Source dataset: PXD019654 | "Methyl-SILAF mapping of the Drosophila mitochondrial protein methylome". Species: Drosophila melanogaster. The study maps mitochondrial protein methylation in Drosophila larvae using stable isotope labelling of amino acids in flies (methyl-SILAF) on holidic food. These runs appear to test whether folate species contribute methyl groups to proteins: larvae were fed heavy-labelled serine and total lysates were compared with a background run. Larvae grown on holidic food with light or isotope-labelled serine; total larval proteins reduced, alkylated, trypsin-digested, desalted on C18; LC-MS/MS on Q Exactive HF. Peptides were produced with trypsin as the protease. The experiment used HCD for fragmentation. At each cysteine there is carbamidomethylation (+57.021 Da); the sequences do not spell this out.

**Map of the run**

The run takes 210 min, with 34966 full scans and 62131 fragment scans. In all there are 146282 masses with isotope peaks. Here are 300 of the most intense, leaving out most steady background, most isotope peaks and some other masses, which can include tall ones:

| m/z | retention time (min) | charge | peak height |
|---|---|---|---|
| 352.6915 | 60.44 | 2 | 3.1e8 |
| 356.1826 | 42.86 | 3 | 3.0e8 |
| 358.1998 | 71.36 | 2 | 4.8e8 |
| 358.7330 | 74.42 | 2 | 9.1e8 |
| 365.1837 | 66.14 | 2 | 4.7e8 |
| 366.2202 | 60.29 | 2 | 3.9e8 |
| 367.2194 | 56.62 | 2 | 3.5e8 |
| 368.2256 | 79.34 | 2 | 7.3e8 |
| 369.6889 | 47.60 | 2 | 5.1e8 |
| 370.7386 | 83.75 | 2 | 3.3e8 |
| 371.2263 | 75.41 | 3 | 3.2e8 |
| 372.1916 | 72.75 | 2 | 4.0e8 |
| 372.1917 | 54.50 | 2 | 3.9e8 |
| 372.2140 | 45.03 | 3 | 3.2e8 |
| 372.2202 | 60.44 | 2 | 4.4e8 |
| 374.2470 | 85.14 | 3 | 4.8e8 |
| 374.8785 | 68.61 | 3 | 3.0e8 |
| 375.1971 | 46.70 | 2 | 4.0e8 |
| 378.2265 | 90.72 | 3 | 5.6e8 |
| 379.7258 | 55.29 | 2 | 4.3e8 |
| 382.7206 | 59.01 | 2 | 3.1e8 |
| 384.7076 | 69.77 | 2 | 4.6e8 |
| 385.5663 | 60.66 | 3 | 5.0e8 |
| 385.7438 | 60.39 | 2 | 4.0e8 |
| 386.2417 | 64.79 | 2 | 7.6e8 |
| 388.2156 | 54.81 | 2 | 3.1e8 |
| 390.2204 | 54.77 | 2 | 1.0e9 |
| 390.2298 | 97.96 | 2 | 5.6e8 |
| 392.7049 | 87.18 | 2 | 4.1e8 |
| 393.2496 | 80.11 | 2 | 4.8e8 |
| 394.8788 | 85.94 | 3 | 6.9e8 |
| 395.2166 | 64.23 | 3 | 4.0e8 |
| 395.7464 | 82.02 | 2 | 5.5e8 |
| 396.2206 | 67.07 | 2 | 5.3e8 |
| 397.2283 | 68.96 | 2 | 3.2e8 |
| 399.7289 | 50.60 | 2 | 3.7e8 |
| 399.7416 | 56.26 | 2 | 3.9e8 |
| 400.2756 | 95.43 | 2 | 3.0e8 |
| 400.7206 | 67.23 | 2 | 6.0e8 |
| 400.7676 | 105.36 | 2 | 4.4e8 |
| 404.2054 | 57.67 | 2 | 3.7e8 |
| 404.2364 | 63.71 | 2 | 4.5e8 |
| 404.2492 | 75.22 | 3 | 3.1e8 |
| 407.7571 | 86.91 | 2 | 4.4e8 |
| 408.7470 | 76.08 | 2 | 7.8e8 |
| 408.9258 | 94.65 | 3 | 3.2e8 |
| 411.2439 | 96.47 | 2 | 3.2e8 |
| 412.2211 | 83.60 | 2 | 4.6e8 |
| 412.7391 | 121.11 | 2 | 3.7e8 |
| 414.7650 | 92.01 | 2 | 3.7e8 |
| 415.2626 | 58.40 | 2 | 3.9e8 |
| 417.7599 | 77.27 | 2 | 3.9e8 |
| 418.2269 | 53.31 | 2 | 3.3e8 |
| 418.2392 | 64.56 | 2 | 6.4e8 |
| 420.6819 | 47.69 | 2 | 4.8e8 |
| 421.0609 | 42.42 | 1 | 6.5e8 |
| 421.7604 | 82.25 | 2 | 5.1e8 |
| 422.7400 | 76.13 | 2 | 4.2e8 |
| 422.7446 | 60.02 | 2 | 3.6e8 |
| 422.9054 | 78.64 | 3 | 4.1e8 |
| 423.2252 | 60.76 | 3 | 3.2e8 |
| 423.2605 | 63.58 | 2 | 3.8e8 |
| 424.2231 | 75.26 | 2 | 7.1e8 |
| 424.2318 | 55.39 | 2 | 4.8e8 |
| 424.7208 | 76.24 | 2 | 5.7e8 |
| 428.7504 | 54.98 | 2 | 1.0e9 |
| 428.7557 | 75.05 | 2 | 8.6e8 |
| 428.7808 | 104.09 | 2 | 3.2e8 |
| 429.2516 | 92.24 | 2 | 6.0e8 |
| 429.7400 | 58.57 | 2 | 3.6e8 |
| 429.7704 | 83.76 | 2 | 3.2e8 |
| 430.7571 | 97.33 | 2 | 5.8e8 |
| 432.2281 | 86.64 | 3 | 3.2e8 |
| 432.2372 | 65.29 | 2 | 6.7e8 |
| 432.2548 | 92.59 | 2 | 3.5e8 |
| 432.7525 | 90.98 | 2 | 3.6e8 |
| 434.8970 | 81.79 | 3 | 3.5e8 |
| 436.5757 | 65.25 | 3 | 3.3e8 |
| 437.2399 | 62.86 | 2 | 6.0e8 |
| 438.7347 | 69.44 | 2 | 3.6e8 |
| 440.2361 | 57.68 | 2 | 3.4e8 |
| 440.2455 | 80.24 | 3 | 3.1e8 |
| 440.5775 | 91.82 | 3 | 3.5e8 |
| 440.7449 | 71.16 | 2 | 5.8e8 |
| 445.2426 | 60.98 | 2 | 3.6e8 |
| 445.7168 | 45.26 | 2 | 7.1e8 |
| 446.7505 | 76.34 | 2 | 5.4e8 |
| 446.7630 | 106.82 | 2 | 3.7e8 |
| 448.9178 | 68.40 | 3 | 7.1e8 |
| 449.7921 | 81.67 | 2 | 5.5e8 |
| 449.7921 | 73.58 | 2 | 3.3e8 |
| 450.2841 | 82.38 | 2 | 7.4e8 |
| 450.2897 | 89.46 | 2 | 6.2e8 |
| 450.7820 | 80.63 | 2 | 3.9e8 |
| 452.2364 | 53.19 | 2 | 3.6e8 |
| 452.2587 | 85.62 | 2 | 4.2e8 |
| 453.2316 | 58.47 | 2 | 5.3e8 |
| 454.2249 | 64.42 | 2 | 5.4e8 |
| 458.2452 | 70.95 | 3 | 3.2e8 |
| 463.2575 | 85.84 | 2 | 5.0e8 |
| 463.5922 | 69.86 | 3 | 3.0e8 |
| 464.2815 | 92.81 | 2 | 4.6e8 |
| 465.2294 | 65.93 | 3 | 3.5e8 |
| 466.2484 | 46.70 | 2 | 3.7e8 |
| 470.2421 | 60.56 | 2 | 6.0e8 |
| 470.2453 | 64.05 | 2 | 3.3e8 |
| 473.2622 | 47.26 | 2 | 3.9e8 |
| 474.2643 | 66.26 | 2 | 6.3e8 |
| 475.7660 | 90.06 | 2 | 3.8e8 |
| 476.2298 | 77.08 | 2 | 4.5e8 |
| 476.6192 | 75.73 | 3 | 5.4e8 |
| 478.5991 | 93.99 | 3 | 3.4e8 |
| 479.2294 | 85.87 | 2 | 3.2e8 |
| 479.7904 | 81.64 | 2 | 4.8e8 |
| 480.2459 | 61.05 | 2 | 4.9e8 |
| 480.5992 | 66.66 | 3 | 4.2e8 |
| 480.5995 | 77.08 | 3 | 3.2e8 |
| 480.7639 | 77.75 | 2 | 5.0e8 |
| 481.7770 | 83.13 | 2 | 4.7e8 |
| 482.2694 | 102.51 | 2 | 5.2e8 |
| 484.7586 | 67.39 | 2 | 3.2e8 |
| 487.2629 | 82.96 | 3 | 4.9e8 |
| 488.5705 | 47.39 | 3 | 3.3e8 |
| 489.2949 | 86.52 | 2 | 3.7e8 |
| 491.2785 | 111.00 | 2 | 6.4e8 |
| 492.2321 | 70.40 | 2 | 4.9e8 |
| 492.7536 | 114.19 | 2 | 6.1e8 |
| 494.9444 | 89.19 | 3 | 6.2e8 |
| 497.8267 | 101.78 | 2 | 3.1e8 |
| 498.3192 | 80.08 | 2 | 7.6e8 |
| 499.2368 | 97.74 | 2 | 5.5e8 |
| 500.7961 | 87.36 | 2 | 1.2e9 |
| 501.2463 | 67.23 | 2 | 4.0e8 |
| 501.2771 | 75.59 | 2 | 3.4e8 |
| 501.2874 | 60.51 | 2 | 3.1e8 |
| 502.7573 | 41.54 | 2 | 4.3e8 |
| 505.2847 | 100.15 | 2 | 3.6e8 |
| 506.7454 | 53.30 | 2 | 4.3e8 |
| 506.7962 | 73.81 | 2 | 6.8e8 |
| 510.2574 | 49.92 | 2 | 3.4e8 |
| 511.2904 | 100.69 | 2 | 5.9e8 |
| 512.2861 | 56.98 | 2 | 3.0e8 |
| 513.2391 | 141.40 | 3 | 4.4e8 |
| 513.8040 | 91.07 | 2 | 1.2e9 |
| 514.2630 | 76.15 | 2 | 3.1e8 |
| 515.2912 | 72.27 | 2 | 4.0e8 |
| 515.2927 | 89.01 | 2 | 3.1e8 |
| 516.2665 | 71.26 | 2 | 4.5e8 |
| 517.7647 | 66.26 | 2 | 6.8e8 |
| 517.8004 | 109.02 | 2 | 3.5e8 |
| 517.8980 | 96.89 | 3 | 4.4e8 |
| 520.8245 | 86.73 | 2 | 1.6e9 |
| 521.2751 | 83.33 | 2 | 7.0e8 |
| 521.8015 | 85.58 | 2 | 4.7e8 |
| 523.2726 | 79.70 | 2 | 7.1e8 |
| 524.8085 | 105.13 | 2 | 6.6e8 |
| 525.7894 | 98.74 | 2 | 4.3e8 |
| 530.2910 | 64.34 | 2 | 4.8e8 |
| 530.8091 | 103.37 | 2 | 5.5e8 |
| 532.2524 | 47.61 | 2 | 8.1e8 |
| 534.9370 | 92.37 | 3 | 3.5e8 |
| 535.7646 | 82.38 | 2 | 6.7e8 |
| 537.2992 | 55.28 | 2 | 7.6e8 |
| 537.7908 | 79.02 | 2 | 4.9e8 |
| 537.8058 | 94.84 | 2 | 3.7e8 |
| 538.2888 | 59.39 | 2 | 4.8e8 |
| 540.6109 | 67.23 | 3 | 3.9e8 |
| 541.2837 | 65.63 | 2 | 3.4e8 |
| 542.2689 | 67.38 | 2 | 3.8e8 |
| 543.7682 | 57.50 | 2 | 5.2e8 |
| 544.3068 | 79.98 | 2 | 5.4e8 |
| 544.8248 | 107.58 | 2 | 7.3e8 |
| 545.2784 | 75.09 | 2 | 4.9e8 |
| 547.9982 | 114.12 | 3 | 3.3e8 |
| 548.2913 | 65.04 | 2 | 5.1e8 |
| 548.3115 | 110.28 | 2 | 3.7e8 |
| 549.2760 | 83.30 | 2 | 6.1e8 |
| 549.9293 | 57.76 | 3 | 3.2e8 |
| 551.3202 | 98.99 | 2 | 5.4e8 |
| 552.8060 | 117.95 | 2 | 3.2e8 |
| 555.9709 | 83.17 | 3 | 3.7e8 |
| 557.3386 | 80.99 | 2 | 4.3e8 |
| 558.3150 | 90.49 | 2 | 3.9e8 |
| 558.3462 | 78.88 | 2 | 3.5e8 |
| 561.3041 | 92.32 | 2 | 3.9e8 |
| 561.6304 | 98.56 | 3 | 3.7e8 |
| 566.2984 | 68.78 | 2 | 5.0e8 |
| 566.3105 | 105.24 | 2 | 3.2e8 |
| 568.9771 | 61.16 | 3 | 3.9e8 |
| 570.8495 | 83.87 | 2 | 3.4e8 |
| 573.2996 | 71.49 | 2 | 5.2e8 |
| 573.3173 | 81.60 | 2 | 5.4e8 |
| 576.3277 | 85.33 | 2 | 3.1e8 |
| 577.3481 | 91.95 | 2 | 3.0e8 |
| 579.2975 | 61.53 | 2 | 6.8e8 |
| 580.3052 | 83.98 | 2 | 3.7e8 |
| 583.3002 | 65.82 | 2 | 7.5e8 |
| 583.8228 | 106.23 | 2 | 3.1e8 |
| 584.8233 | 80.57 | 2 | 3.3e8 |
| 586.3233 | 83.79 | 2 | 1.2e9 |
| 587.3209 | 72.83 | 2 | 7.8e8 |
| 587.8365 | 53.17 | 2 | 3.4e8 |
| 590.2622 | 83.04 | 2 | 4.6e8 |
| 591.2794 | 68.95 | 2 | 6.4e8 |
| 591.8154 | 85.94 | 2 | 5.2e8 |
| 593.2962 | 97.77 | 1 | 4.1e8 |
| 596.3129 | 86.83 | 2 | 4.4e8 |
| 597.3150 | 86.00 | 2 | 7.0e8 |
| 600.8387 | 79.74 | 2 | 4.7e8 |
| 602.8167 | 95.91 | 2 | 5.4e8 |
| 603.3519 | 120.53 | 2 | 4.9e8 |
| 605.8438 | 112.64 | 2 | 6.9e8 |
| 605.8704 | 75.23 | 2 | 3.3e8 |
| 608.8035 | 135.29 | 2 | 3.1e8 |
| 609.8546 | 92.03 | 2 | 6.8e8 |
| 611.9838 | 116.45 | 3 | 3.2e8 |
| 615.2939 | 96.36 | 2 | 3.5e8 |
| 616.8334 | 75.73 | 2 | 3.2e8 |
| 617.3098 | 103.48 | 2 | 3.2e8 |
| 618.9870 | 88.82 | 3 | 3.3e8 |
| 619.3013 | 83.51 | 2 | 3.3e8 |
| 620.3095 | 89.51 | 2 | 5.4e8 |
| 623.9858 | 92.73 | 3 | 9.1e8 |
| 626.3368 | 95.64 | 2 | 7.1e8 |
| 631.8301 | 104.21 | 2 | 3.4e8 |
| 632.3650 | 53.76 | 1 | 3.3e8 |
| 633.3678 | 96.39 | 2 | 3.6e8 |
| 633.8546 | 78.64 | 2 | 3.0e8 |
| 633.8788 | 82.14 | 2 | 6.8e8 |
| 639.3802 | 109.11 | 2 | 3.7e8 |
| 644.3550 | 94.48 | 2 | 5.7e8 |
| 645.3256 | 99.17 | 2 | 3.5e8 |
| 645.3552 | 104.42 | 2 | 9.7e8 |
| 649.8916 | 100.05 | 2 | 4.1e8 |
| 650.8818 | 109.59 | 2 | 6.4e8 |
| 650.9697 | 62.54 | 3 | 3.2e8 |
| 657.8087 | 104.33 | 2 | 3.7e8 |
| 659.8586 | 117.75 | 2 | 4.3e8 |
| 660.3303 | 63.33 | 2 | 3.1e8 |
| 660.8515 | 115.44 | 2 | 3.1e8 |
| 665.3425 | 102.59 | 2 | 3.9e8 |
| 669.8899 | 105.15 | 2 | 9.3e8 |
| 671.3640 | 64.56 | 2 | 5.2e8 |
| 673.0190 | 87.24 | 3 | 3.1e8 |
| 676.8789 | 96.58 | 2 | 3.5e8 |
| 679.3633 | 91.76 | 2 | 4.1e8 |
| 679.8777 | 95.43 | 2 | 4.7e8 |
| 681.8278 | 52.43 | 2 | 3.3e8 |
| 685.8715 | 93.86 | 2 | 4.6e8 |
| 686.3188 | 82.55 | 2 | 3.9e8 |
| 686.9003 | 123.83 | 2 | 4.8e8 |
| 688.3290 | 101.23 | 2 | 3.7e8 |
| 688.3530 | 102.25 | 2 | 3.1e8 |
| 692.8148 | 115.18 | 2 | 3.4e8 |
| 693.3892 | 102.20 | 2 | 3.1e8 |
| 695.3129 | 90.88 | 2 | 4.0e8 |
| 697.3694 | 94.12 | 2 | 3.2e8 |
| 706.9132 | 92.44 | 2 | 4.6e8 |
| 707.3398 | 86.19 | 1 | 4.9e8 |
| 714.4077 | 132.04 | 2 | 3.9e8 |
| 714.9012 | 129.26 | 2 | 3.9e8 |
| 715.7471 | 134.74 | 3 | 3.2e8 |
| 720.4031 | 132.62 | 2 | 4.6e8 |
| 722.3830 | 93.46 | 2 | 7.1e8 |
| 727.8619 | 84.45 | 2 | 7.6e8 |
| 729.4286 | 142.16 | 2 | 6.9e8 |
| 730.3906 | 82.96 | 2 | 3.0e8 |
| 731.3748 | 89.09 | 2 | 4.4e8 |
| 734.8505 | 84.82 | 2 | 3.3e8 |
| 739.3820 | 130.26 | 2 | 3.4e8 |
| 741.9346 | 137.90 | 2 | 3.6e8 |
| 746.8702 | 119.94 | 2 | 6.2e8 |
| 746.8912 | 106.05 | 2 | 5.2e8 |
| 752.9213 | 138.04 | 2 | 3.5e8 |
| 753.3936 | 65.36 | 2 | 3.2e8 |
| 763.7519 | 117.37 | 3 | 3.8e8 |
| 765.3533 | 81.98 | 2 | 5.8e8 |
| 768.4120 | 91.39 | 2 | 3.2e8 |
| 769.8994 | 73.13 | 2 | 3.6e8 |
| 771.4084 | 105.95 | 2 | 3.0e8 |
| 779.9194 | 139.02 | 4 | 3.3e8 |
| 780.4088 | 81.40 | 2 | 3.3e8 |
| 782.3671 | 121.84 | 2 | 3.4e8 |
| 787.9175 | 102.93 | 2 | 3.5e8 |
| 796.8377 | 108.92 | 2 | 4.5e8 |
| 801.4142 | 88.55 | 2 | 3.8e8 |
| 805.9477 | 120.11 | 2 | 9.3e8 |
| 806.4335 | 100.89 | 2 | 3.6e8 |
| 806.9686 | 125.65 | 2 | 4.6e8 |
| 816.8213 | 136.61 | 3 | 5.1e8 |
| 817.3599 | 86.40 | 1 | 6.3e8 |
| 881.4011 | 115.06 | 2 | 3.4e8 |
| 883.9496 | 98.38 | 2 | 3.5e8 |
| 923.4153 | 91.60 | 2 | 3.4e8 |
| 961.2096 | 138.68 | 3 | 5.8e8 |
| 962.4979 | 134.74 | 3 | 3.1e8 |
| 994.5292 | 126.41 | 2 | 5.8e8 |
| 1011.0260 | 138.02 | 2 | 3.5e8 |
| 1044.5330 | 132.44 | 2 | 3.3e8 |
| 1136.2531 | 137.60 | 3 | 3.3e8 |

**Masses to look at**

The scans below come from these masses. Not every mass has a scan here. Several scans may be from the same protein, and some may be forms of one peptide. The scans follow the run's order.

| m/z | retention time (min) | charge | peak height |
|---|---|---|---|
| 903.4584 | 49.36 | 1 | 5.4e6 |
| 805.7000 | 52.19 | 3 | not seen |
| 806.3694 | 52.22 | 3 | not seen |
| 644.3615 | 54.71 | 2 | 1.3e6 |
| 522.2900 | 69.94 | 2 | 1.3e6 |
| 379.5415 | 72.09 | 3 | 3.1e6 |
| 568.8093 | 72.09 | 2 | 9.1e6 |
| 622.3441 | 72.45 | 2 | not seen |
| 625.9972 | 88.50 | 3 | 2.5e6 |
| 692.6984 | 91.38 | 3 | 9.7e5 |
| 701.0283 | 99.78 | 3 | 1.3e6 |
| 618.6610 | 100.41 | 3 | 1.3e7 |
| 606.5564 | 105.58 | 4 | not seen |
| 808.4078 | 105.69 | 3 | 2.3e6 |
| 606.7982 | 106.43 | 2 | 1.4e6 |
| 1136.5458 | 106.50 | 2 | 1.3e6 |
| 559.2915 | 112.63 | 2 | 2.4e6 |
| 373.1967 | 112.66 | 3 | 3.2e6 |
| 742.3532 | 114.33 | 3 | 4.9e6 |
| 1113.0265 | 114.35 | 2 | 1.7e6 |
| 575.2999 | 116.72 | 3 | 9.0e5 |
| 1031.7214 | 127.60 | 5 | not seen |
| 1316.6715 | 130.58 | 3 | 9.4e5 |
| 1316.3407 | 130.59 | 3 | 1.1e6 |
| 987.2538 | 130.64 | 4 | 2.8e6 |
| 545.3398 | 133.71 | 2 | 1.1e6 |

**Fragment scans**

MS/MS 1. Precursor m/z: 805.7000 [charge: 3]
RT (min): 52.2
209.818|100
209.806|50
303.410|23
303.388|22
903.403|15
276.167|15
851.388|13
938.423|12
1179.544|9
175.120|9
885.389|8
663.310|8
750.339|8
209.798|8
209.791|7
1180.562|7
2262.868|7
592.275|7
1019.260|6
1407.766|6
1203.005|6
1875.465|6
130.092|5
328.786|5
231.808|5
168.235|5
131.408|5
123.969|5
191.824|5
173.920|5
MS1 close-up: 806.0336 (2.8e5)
What each peak is: y1 +R 175.120 | y2 +T 276.167 | y6 592.275 | y7 +A 663.310 | y8 +S 750.339 | y9 +T 851.388 | y10 +S 938.423 | b8 903.403 | b8-H2O 885.389
Match: QREEAMGTPSTTSTSTSASGGDTR
Match confidence: 0.90
Other contenders: nothing close
From: UBX domain-containing protein 6 (amls, Q7K0S5)

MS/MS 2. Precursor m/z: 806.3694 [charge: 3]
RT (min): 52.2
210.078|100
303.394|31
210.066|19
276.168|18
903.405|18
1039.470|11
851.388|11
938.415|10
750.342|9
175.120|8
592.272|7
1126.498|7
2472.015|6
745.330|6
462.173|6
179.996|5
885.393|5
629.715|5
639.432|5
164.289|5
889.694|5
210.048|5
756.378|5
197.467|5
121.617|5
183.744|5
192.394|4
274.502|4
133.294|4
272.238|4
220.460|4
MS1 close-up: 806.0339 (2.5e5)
What each peak is: y1 +R 175.120 | y2 +T 276.168 | y6 592.272 | y8 +SA 750.342 | y9 +T 851.388 | y10 +S 938.415 | y11 +T 1039.470 | y12 +S 1126.498 | b6 745.330 | b8 +GT 903.405 | b8-H2O 885.393
Match: QREEAMGTPSTTSTSTSASGGDTR at M+2
Match confidence: 0.90
Other contenders: nothing close
From: UBX domain-containing protein 6 (amls, Q7K0S5)

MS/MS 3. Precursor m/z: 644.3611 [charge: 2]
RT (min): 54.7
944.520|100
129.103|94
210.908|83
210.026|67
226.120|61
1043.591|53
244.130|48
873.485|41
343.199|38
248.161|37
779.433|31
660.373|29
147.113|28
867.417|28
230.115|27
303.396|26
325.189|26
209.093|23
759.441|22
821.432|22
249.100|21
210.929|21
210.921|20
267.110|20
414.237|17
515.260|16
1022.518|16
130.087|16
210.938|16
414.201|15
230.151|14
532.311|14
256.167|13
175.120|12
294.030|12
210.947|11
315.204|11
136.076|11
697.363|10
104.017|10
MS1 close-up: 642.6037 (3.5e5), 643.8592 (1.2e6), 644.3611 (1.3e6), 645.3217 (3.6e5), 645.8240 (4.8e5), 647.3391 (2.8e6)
What each peak is: y1 +K 147.113 | y2 +T 248.161 | y5 +NAV 532.311 | y6 +Q 660.373 | y7 +V 759.441 | y8 +N 873.485 | y9 +A 944.520 | y10 +V 1043.591 | b2 +DK 244.130 | b3 +V 343.199 | b4 +A 414.237 | y1-H2O 129.103 | y1-NH3 130.087 | y2-H2O 230.151 | b2-H2O 226.120 | b3-H2O 325.189 | a3 315.204
Match: DKVANVQNAVTK at M+1
Match confidence: 0.99
Other contenders: nothing close
From: omega-amidase (Dmel\CG8132, Q9VHE4)

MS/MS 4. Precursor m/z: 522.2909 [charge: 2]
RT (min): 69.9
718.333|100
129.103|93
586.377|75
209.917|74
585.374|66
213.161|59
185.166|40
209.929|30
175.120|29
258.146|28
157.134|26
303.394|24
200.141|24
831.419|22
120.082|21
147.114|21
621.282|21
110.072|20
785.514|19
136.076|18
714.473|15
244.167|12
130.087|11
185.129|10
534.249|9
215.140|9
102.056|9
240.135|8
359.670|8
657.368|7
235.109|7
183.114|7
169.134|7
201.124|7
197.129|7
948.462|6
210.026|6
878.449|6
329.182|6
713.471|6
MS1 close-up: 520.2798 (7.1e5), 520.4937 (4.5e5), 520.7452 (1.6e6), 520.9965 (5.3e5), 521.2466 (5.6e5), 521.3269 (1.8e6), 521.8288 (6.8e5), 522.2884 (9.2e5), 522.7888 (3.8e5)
What each peak is: y1 +R 175.120 | y4 +QAC 534.249 | y5 +S 621.282 | y6 +P 718.333 | y6++ 359.670 | y7 +L 831.419 | b2 +VL 213.161 | a2 185.166
Match: VLLPSQACR
Match confidence: 0.99
Other contenders: nothing close
From: UBX domain-containing protein 6 (amls, Q7K0S5)
Further peaks fit a co-eluting peptide: SGLAKPLLSR [z=2] - b3 258.146 | b4 329.182 | y5 585.374 | y6 713.471

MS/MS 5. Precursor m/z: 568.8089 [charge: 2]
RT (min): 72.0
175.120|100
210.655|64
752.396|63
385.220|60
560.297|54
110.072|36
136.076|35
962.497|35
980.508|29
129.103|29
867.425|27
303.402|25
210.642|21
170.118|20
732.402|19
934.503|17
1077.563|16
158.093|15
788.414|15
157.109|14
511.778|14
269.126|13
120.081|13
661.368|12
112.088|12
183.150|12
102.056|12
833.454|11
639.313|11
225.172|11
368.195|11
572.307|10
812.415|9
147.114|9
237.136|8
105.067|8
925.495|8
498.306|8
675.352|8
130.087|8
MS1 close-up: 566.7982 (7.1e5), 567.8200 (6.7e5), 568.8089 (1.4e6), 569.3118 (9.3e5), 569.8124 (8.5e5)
What each peak is: y1 +R 175.120 | y5 639.313 | y6 +L 752.396 | y7 +D 867.425 | y8 +L 980.508 | b3 +RLD 385.220 | b4 +L 498.306 | b5 +Y 661.368 | b6 +A 732.402 | b7 +T 833.454 | b8 +E 962.497 | y1-H2O 157.109 | y1-NH3 158.093 | b3-NH3 368.195 | a8 934.503 | prec-NH3++ 560.297 | imm(E) 102.056 | imm(R-NH3) 112.088 | imm(Y) 136.076
Match: RLDLYATER
Match confidence: 0.99
Other contenders: nothing close
From: omega-amidase (Dmel\CG8132, Q9VHE4)

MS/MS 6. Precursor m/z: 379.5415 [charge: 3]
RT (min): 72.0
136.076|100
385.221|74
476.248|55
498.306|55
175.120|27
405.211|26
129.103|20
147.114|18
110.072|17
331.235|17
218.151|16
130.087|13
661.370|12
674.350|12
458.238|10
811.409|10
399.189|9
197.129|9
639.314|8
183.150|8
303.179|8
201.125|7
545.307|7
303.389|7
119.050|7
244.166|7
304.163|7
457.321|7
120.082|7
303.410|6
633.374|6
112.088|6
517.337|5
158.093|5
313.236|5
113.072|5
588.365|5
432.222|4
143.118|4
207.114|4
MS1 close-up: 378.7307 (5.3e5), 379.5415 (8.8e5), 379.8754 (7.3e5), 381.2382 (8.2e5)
The same neutral mass as scan 5, in a different charge state and at about the same time. The peaks in common include scan 5's b3, b4, b5, y1 and y5.
What each peak is: y1 +R 175.120 | y2 +E 304.163 | y3 +T 405.211 | y4 +A 476.248 | y5 +Y 639.314 | b3 +RLD 385.221 | b4 +L 498.306 | b5 +Y 661.370 | y1-NH3 158.093 | y4-H2O 458.238 | a5 633.374 | imm(R-NH3) 112.088 | imm(Y) 136.076
Match: RLDLYATER
Match confidence: 0.99
Other contenders: nothing close
From: omega-amidase (Dmel\CG8132, Q9VHE4)
Further peaks fit a co-eluting peptide: IPLHELEQR [z=3] - y2 303.179 | y3 432.222 | y4 545.307 | y5 674.350 | y6 811.409

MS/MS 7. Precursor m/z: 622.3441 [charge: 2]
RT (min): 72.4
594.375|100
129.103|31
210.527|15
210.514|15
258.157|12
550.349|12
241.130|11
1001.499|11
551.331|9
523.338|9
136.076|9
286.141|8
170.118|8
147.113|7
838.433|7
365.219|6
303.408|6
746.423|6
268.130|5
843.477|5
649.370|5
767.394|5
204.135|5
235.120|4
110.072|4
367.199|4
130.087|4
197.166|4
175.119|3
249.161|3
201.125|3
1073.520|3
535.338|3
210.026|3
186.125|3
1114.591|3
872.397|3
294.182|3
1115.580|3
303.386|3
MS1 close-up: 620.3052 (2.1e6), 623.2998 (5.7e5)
What each peak is: y1 +K 147.113 | y2 +G 204.135 | y3 +Y 367.199 | y7 767.394 | y8 +A 838.433 | y9 +Y 1001.499 | y10 +L 1114.591 | y1-H2O 129.103 | y1-NH3 130.087 | y2-H2O 186.125 | imm(Y) 136.076
Match: KLYAGTELYGK at M+1
Match confidence: 0.99
Other contenders: nothing close
From: GH03305p (Phgdh, Q9VKI8)

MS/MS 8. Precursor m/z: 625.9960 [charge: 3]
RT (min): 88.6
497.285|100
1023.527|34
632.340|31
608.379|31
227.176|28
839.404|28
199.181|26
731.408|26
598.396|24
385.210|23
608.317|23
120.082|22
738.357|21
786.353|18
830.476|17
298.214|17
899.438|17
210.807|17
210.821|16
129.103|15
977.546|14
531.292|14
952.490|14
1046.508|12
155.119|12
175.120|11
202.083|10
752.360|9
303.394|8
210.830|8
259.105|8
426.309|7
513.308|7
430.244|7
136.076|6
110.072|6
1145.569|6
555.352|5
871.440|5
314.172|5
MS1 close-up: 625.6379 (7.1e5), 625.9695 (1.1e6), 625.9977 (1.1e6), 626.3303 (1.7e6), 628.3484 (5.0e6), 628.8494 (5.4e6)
What each peak is: y1 +R 175.120 | y4 +SPA 430.244 | y5 +T 531.292 | y6 +T 632.340 | y7 +V 731.408 | y8 +V 830.476 | y9 +F 977.546 | b7 786.353 | b8 +L 899.438 | b9 +F 1046.508 | b10 +V 1145.569 | a8 871.440 | imm(F) 120.082
Match: SRANDNQLFVVTTSPAR
Match confidence: 0.99
Other contenders: nothing close
From: omega-amidase (Dmel\CG8132, Q9VHE4)

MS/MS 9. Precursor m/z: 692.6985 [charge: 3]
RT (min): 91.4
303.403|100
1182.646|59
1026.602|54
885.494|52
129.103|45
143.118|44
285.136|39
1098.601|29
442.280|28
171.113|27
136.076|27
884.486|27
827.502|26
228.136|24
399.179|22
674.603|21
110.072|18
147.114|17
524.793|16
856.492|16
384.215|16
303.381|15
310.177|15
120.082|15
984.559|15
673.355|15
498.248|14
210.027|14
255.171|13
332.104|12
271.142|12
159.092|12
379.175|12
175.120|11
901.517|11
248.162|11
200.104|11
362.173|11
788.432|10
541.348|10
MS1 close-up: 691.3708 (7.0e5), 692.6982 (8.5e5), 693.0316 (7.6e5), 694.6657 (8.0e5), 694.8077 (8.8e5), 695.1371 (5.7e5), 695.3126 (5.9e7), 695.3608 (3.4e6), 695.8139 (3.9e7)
What each peak is: y1 +K 147.114 | y2 +T 248.162 | y8 827.502 | y11 +PEE 1182.646 | y12++ +Y 673.355 | b2 +VA 171.113 | b3 +G 228.136 | y1-H2O 129.103 | a2 143.118 | internal AGA 200.104 | internal AGAA 271.142 | internal FDV 362.173 | imm(F) 120.082 | imm(Y) 136.076
Match: VAGAAFDVYPEEPPKSAVTK
Match confidence: 0.90
Other contenders: nothing close
From: GH03305p (Phgdh, Q9VKI8)

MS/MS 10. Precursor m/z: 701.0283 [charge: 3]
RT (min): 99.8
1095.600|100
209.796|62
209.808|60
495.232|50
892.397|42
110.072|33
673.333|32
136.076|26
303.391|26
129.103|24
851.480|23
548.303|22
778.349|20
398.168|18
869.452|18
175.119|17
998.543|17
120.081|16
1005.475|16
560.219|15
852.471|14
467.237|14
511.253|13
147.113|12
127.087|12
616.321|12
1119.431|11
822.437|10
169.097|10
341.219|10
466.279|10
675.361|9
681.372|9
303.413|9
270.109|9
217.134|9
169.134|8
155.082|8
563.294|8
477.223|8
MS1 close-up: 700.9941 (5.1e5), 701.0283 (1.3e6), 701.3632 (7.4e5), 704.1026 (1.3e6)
What each peak is: no ion series assigned
Match: no reliable match

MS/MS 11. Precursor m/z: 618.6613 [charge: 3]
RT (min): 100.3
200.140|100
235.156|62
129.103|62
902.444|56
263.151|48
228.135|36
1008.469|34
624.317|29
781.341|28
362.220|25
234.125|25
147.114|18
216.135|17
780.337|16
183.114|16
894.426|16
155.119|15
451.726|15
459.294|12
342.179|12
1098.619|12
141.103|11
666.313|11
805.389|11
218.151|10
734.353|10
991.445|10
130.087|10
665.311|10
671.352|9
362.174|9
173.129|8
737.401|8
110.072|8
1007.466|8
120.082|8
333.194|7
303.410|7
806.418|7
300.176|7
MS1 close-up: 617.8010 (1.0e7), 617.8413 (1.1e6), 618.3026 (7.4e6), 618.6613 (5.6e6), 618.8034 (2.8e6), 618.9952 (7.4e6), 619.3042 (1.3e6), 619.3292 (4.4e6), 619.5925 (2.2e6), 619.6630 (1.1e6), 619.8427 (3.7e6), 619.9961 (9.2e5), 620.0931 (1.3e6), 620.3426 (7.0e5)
What each peak is: no ion series assigned
Match: none found

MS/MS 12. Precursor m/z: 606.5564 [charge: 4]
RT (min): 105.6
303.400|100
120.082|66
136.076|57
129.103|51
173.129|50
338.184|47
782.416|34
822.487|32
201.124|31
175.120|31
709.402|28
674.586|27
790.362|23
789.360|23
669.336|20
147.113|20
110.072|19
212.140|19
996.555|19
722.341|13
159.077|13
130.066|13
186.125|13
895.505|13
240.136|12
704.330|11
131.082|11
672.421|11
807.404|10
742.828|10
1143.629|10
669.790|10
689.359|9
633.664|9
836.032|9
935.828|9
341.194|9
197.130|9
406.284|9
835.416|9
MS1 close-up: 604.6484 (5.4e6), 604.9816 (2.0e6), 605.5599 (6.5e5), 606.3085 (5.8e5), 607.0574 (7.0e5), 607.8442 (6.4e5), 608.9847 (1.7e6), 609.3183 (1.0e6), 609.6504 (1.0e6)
What each peak is: y1 +K 147.113 | y3 +GH 341.194 | y6 +NVD 669.336 | y7 +I 782.416 | y8 +I 895.505 | y9 +T 996.555 | y10 +F 1143.629 | b6 722.341 | b7 +L 835.416 | y1-H2O 129.103 | b6-H2O 704.330 | imm(H) 110.072 | imm(F) 120.082
Match: FKESETLSAGNDFTIINVDGHK at M+1
Match confidence: 0.90
Other contenders: nothing close
From: omega-amidase (Dmel\CG8132, Q9VHE4)

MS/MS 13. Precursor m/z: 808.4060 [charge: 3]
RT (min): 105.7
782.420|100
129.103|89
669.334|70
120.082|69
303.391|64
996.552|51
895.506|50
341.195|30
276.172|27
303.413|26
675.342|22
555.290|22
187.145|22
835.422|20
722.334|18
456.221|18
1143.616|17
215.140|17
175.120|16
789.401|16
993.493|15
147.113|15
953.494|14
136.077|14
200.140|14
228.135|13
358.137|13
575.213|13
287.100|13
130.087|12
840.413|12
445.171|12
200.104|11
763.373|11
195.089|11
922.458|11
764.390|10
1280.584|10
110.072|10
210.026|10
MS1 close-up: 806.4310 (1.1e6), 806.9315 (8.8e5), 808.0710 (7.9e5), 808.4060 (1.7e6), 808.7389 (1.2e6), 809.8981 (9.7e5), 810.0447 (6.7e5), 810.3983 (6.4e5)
What each peak is: y1 +K 147.113 | y3 +GH 341.195 | y4 +D 456.221 | y5 +V 555.290 | y6 +N 669.334 | y7 +I 782.420 | y8 +I 895.506 | y9 +T 996.552 | y10 +F 1143.616 | b2 +FK 276.172 | b6 722.334 | b7 +L 835.422 | b8 +S 922.458 | b9 +A 993.493 | y1-H2O 129.103 | y1-NH3 130.087 | internal TL-CO 187.145 | internal GH 195.089 | internal IN-CO 200.140 | internal TL 215.140 | internal IN 228.135 | internal GND 287.100 | internal AGND 358.137 | imm(H) 110.072 | imm(F) 120.082
Match: FKESETLSAGNDFTIINVDGHK at M+1
Match confidence: 0.98
Other contenders: nothing close
From: omega-amidase (Dmel\CG8132, Q9VHE4)

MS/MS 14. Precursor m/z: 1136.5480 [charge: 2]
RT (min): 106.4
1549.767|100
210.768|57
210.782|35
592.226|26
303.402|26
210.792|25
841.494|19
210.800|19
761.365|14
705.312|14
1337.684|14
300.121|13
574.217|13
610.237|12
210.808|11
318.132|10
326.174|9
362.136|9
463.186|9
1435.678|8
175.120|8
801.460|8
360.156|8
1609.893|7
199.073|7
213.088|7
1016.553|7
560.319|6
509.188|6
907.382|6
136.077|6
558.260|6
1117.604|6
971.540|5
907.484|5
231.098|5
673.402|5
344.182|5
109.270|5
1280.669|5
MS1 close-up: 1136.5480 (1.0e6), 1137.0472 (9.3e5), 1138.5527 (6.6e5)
What each peak is: y1 +R 175.120 | y5 560.319 | y6 +L 673.402 | y7 +Q 801.460 | y9 +SQ 1016.553 | y10 +T 1117.604 | y11 +Y 1280.669 | y12 +G 1337.684 | y14 +PD 1549.767 | b4 509.188 | b5 +T 610.237 | y13-NH3 1435.678 | b3-H2O 362.136 | b5-H2O 592.226 | b6-H2O 705.312 | internal PD 213.088 | internal ET 231.098 | internal SET-H2O 300.121 | internal SET 318.132 | internal IPD 326.174 | internal ETI 344.182 | imm(Y) 136.077
Match: EYSETIPDGYTSQQLSNLAR
Match confidence: 0.99
Other contenders: nothing close
From: omega-amidase (Dmel\CG8132, Q9VHE4)

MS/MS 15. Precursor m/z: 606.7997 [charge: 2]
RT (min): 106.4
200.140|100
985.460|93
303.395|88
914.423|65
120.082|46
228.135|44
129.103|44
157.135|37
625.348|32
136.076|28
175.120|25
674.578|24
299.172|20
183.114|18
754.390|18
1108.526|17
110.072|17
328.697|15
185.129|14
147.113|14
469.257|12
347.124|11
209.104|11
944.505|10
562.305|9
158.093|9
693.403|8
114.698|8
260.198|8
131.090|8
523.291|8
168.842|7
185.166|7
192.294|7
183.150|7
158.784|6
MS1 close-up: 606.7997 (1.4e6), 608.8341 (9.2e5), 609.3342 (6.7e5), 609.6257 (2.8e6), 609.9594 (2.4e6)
What each peak is: y1 +R 175.120 | y3 +FF 469.257 | y5 +GV 625.348 | y6 +E 754.390 | y7 +C 914.423 | y8 +A 985.460 | b2 +NL 228.135 | b3 +A 299.172 | y1-NH3 158.093 | a2 200.140 | internal LA-CO 157.135 | internal LA 185.129 | imm(F) 120.082
Match: NLACEGVFFR
Match confidence: 0.99
Other contenders: nothing close
From: UBX domain-containing protein 6 (amls, Q7K0S5)

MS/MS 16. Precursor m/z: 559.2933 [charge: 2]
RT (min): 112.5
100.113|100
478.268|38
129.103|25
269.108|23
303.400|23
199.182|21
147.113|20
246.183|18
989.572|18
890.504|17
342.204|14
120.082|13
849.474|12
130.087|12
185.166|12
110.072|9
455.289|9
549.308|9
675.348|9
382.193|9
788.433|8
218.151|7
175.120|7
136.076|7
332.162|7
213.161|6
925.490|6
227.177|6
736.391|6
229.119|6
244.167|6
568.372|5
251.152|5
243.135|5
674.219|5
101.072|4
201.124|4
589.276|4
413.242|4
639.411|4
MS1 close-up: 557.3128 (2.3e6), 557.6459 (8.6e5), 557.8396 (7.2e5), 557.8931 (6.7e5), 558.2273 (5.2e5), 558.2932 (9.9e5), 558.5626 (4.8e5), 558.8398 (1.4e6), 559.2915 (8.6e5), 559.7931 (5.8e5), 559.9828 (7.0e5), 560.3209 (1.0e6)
What each peak is: y1 +K 147.113 | y2 +V 246.183 | y6 736.391 | y7 +L 849.474 | b2 +MH 269.108 | b3 +L 382.193 | y1-H2O 129.103 | y1-NH3 130.087 | imm(H) 110.072 | imm(F) 120.082
Match: MHLFDIDVK
Match confidence: 0.99
Other contenders: nothing close
From: omega-amidase (Dmel\CG8132, Q9VHE4)

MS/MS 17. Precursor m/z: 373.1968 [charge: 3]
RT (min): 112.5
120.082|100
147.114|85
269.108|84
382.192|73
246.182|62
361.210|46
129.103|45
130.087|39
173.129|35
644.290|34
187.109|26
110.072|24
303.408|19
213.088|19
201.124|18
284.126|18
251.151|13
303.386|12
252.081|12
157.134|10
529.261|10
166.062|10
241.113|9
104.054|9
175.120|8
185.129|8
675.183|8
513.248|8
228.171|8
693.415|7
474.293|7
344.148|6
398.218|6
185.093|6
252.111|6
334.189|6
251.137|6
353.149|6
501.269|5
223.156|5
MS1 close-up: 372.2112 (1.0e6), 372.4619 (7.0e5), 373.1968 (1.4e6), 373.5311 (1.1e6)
The same neutral mass as scan 16, in a different charge state and at about the same time. Shared peaks include that scan's b2, b3, y1 and y2.
What each peak is: y1 +K 147.114 | y2 +V 246.182 | y3 +D 361.210 | y4 +I 474.293 | b2 +MH 269.108 | b3 +L 382.192 | b4 +F 529.261 | b5 +D 644.290 | y1-H2O 129.103 | y1-NH3 130.087 | y2-H2O 228.171 | a2 241.113 | a4 501.269 | internal HL-CO 223.156 | internal HL 251.151 | internal DID 344.148 | internal HLF 398.218 | internal HLFD 513.248 | imm(M) 104.054 | imm(H) 110.072 | imm(F) 120.082
Match: MHLFDIDVK
Match confidence: 0.99
Other contenders: nothing close
From: omega-amidase (Dmel\CG8132, Q9VHE4)

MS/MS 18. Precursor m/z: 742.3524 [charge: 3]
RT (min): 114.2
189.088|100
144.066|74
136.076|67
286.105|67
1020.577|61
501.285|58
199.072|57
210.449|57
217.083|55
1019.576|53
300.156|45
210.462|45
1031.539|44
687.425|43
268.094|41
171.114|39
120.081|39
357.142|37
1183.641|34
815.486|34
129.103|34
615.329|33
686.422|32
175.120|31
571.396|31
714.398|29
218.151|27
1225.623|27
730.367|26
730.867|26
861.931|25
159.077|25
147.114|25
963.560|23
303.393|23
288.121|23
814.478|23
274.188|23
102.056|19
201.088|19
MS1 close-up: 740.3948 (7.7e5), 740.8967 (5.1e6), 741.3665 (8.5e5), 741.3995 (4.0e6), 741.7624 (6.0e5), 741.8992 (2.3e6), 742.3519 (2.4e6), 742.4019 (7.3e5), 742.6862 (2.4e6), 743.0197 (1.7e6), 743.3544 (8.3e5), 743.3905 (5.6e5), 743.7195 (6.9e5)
What each peak is: y1 +K 147.114 | y2 +A 218.151 | y4 +PW 501.285 | y5 +N 615.329 | y6 +V 714.398 | y9 +SMV 1031.539 | y11 +GH 1225.623 | y13++ +AY 730.367 | b2 +DT 217.083 | y1-H2O 129.103 | b2-H2O 199.072 | b3-H2O 286.105 | b4-H2O 357.142 | a2 189.088 | internal SA 159.077 | internal VA 171.114 | internal AE 201.088 | internal SAE 288.121 | imm(E) 102.056 | imm(Y) 136.076 | y13++ iso1 730.867
Match: DTSAEYVAYGHSMVVNPWAK
Match confidence: 0.90
Other contenders: nothing close
From: omega-amidase (Dmel\CG8132, Q9VHE4)

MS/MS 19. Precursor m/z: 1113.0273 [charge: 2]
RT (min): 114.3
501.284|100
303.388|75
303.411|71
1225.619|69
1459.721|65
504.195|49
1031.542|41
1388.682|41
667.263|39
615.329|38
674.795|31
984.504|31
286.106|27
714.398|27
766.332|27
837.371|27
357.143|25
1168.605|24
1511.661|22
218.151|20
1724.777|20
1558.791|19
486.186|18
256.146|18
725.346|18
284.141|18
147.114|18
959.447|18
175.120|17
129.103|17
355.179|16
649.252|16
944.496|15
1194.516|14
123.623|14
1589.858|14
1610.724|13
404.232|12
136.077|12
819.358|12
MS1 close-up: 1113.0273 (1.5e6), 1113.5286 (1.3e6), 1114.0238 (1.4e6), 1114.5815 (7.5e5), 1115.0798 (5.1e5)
Same neutral mass as scan 18, in a different charge state and at about the same time. The peaks in common include scan 18's y1, y2, y4, y5, y6, y9 and y11.
What each peak is: y1 +K 147.114 | y2 +A 218.151 | y3 +W 404.232 | y4 +P 501.284 | y5 +N 615.329 | y6 +V 714.398 | y8 +MV 944.496 | y9 +S 1031.542 | y10 +H 1168.605 | y11 +G 1225.619 | y12 +Y 1388.682 | y13 +A 1459.721 | y14 +V 1558.791 | b5 504.195 | b6 +Y 667.263 | b7 +V 766.332 | b8 +A 837.371 | b11 +YGH 1194.516 | b14 +SMV 1511.661 | b15 +V 1610.724 | b16 +N 1724.777 | y1-H2O 129.103 | b3-H2O 286.106 | b4-H2O 357.143 | b5-H2O 486.186 | b6-H2O 649.252 | b8-H2O 819.358 | internal PW-CO 256.146 | internal PW 284.141 | internal PWA 355.179 | imm(Y) 136.077
Match: DTSAEYVAYGHSMVVNPWAK
Match confidence: 0.99
Other contenders: nothing close
From: omega-amidase (Dmel\CG8132, Q9VHE4)

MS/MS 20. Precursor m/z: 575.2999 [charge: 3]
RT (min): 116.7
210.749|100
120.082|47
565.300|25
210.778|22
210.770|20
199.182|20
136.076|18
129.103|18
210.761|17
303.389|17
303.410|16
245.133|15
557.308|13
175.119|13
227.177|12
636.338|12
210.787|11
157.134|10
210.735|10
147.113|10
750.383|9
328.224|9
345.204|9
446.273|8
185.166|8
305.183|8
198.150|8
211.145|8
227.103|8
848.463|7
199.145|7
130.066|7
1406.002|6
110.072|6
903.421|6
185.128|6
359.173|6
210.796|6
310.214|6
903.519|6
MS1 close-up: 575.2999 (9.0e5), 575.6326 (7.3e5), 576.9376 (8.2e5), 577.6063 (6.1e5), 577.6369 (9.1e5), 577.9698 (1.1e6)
What each peak is: y1 +K 147.113 | y3 +GT 305.183 | y5 +PY 565.300 | y6 +A 636.338 | y7 +N 750.383 | b2 +LI 227.177 | b3 +T 328.224 | y1-H2O 129.103 | b3-H2O 310.214 | a2 199.182 | imm(F) 120.082 | imm(Y) 136.076
Match: LITLPECFNAPYGTK
Match confidence: 0.99
Other contenders: nothing close
From: omega-amidase (Dmel\CG8132, Q9VHE4)

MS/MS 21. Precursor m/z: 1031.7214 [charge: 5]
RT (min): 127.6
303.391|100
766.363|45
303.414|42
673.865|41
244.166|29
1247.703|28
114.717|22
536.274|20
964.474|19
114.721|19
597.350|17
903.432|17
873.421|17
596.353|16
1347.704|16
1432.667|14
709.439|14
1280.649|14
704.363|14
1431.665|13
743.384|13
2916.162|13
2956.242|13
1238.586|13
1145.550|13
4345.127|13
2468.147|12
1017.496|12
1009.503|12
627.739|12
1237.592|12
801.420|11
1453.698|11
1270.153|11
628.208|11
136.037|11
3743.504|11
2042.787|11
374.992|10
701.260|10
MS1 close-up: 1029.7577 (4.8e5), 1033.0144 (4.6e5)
What each peak is: no ion series assigned
Match: no peptide assigned

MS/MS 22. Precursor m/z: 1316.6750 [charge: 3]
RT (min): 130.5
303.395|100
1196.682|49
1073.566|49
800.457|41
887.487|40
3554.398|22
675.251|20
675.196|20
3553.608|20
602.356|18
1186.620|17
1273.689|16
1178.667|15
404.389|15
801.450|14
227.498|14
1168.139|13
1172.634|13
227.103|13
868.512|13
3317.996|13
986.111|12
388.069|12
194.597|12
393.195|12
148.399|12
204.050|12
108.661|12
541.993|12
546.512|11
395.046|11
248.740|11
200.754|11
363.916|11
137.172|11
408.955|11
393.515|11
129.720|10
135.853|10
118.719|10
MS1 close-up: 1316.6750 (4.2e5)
What each peak is: y6 602.356 | y8 +PT 800.457 | y9 +S 887.487 | y10 +W 1073.566 | y11 +V 1172.634 | y12 +T 1273.689 | b7 868.512 | b11 1196.682 | b11-H2O 1178.667
Match: KHQVYIVGGTIPELGENDAIYNTCTVWSPTGDLVAK at M+2
Match confidence: 0.55
Other contenders: something unlisted [0.45]
From: omega-amidase (Dmel\CG8132, Q9VHE4), if the peptide is right

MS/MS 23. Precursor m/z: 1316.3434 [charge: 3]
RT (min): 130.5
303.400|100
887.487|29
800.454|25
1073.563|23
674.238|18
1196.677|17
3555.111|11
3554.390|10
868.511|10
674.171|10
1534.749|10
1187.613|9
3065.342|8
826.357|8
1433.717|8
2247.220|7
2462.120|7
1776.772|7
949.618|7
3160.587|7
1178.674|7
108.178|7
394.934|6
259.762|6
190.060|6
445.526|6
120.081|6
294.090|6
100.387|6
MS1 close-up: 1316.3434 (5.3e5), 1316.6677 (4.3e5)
What each peak is: y8 800.454 | y9 +S 887.487 | y10 +W 1073.563 | y13 +CTV 1433.717 | y14 +T 1534.749 | b7 868.511 | b11 1196.677 | b11-H2O 1178.674
Match: KHQVYIVGGTIPELGENDAIYNTCTVWSPTGDLVAK at M+1
Match confidence: 0.55
Other contenders: something unlisted [0.45]
From: omega-amidase (Dmel\CG8132, Q9VHE4), if the peptide is right

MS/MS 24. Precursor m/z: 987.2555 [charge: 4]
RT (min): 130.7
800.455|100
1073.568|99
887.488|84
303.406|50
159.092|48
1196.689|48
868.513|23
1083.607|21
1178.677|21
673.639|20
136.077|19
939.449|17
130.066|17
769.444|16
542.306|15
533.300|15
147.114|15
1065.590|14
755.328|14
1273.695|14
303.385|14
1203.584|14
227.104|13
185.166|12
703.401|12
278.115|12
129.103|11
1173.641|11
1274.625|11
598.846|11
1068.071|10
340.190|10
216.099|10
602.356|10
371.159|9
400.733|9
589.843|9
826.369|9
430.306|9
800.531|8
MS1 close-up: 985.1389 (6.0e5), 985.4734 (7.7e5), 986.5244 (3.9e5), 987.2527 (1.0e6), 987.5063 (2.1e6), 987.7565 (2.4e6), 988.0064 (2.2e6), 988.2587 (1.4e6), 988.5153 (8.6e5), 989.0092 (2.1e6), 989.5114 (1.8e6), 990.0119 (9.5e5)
What each peak is: y1 +K 147.114 | y4 +LVA 430.306 | y6 +GD 602.356 | y7 +T 703.401 | y8 +P 800.455 | y8++ 400.733 | y9 +S 887.488 | y10 +W 1073.568 | y12 +TV 1273.695 | b6 769.444 | b7 +V 868.513 | b10 +GGT 1083.607 | b10++ 542.306 | b11 +I 1196.689 | b11++ 598.846 | b20++ 1068.071 | y1-H2O 129.103 | b10-H2O 1065.590 | b10-H2O++ 533.300 | b11-H2O 1178.677 | b11-H2O++ 589.843 | internal NT 216.099 | internal PE 227.104 | internal YN 278.115 | internal IPE 340.190 | internal PTGD 371.159 | imm(Y) 136.077 | imm(W) 159.092
Match: KHQVYIVGGTIPELGENDAIYNTCTVWSPTGDLVAK
Match confidence: 0.90
Other contenders: nothing close
From: omega-amidase (Dmel\CG8132, Q9VHE4)

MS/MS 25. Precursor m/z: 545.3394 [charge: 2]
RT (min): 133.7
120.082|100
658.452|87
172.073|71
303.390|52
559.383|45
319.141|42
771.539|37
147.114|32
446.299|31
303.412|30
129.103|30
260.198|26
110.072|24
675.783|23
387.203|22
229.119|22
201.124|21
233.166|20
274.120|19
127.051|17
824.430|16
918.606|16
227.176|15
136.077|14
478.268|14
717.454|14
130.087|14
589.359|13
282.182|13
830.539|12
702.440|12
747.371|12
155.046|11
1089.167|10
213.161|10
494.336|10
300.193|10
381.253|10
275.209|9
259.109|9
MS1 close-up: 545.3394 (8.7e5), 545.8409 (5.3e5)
What each peak is: y1 +K 147.114 | y2 +L 260.198 | y4 +SV 446.299 | y5 +L 559.383 | y6 +V 658.452 | y7 +L 771.539 | y8 +F 918.606 | b2 +GN 172.073 | b3 +F 319.141 | y1-H2O 129.103 | y1-NH3 130.087 | b2-NH3 155.046 | internal LS 201.124 | internal LV 213.161 | internal VLS-H2O 282.182 | internal VLS 300.193 | imm(F) 120.082
Match: GNFLVLSVLK
Match confidence: 0.99
Other contenders: nothing close
From: GH07444p (Dmel\CG1309, Q9VZF1)

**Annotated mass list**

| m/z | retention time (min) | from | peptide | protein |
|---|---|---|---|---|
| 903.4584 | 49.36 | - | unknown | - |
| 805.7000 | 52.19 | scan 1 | QREEAMGTPSTTSTSTSASGGDTR | amls |
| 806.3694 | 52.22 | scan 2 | QREEAMGTPSTTSTSTSASGGDTR at M+2 | amls |
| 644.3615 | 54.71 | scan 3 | DKVANVQNAVTK at M+1 | omega-amidase (Q9VHE4) |
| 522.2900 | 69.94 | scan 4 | VLLPSQACR | amls |
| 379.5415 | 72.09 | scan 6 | RLDLYATER | omega-amidase (Q9VHE4) |
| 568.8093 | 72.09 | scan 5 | RLDLYATER | omega-amidase (Q9VHE4) |
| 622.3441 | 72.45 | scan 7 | KLYAGTELYGK at M+1 | Phgdh |
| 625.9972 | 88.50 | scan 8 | SRANDNQLFVVTTSPAR | omega-amidase (Q9VHE4) |
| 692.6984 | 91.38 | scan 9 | VAGAAFDVYPEEPPKSAVTK | Phgdh |
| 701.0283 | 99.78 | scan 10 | unknown | - |
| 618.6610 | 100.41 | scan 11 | unknown | - |
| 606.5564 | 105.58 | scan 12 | FKESETLSAGNDFTIINVDGHK at M+1 | omega-amidase (Q9VHE4) |
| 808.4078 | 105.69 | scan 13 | FKESETLSAGNDFTIINVDGHK at M+1 | omega-amidase (Q9VHE4) |
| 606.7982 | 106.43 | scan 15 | NLACEGVFFR | amls |
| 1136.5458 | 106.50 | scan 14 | EYSETIPDGYTSQQLSNLAR | omega-amidase (Q9VHE4) |
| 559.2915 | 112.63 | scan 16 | MHLFDIDVK | omega-amidase (Q9VHE4) |
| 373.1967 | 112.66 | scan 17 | MHLFDIDVK | omega-amidase (Q9VHE4) |
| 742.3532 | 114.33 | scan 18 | DTSAEYVAYGHSMVVNPWAK | omega-amidase (Q9VHE4) |
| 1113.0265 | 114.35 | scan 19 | DTSAEYVAYGHSMVVNPWAK | omega-amidase (Q9VHE4) |
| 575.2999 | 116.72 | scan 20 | LITLPECFNAPYGTK | omega-amidase (Q9VHE4) |
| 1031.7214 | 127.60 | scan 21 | unknown | - |
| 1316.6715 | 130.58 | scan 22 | KHQVYIVGGTIPELGENDAIYNTCTVWSPTGDLVAK at M+2 (uncertain) | omega-amidase (Q9VHE4), if the peptide is right |
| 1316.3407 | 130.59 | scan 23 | KHQVYIVGGTIPELGENDAIYNTCTVWSPTGDLVAK at M+1 (uncertain) | omega-amidase (Q9VHE4), if the peptide is right |
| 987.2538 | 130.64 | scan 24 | KHQVYIVGGTIPELGENDAIYNTCTVWSPTGDLVAK | omega-amidase (Q9VHE4) |
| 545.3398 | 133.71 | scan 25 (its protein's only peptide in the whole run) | GNFLVLSVLK | GH07444p (Q9VZF1) (rests on one peptide) |

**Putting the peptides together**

- Scans 1, 2, 4 and 15: 3 peptides of UBX domain-containing protein 6 (amls, Q7K0S5). These scans cover residues 103-136 and 282-290 of its 441 residues.
- Scans 3, 5, 6, 8, 12, 13, 14, 16, 17, 18, 19, 20 and 24: 9 peptides of omega-amidase (Dmel\CG8132, Q9VHE4). These scans cover residues 20-31, 43-57, 61-116, 120-128, 133-154, 201-237 and 272-280 of its 283 residues. Scans 22 and 23 may belong here too.
- Scans 7 and 9: 2 peptides of GH03305p (Phgdh, Q9VKI8). These scans cover residues 136-146 and 254-273 of its 332 residues.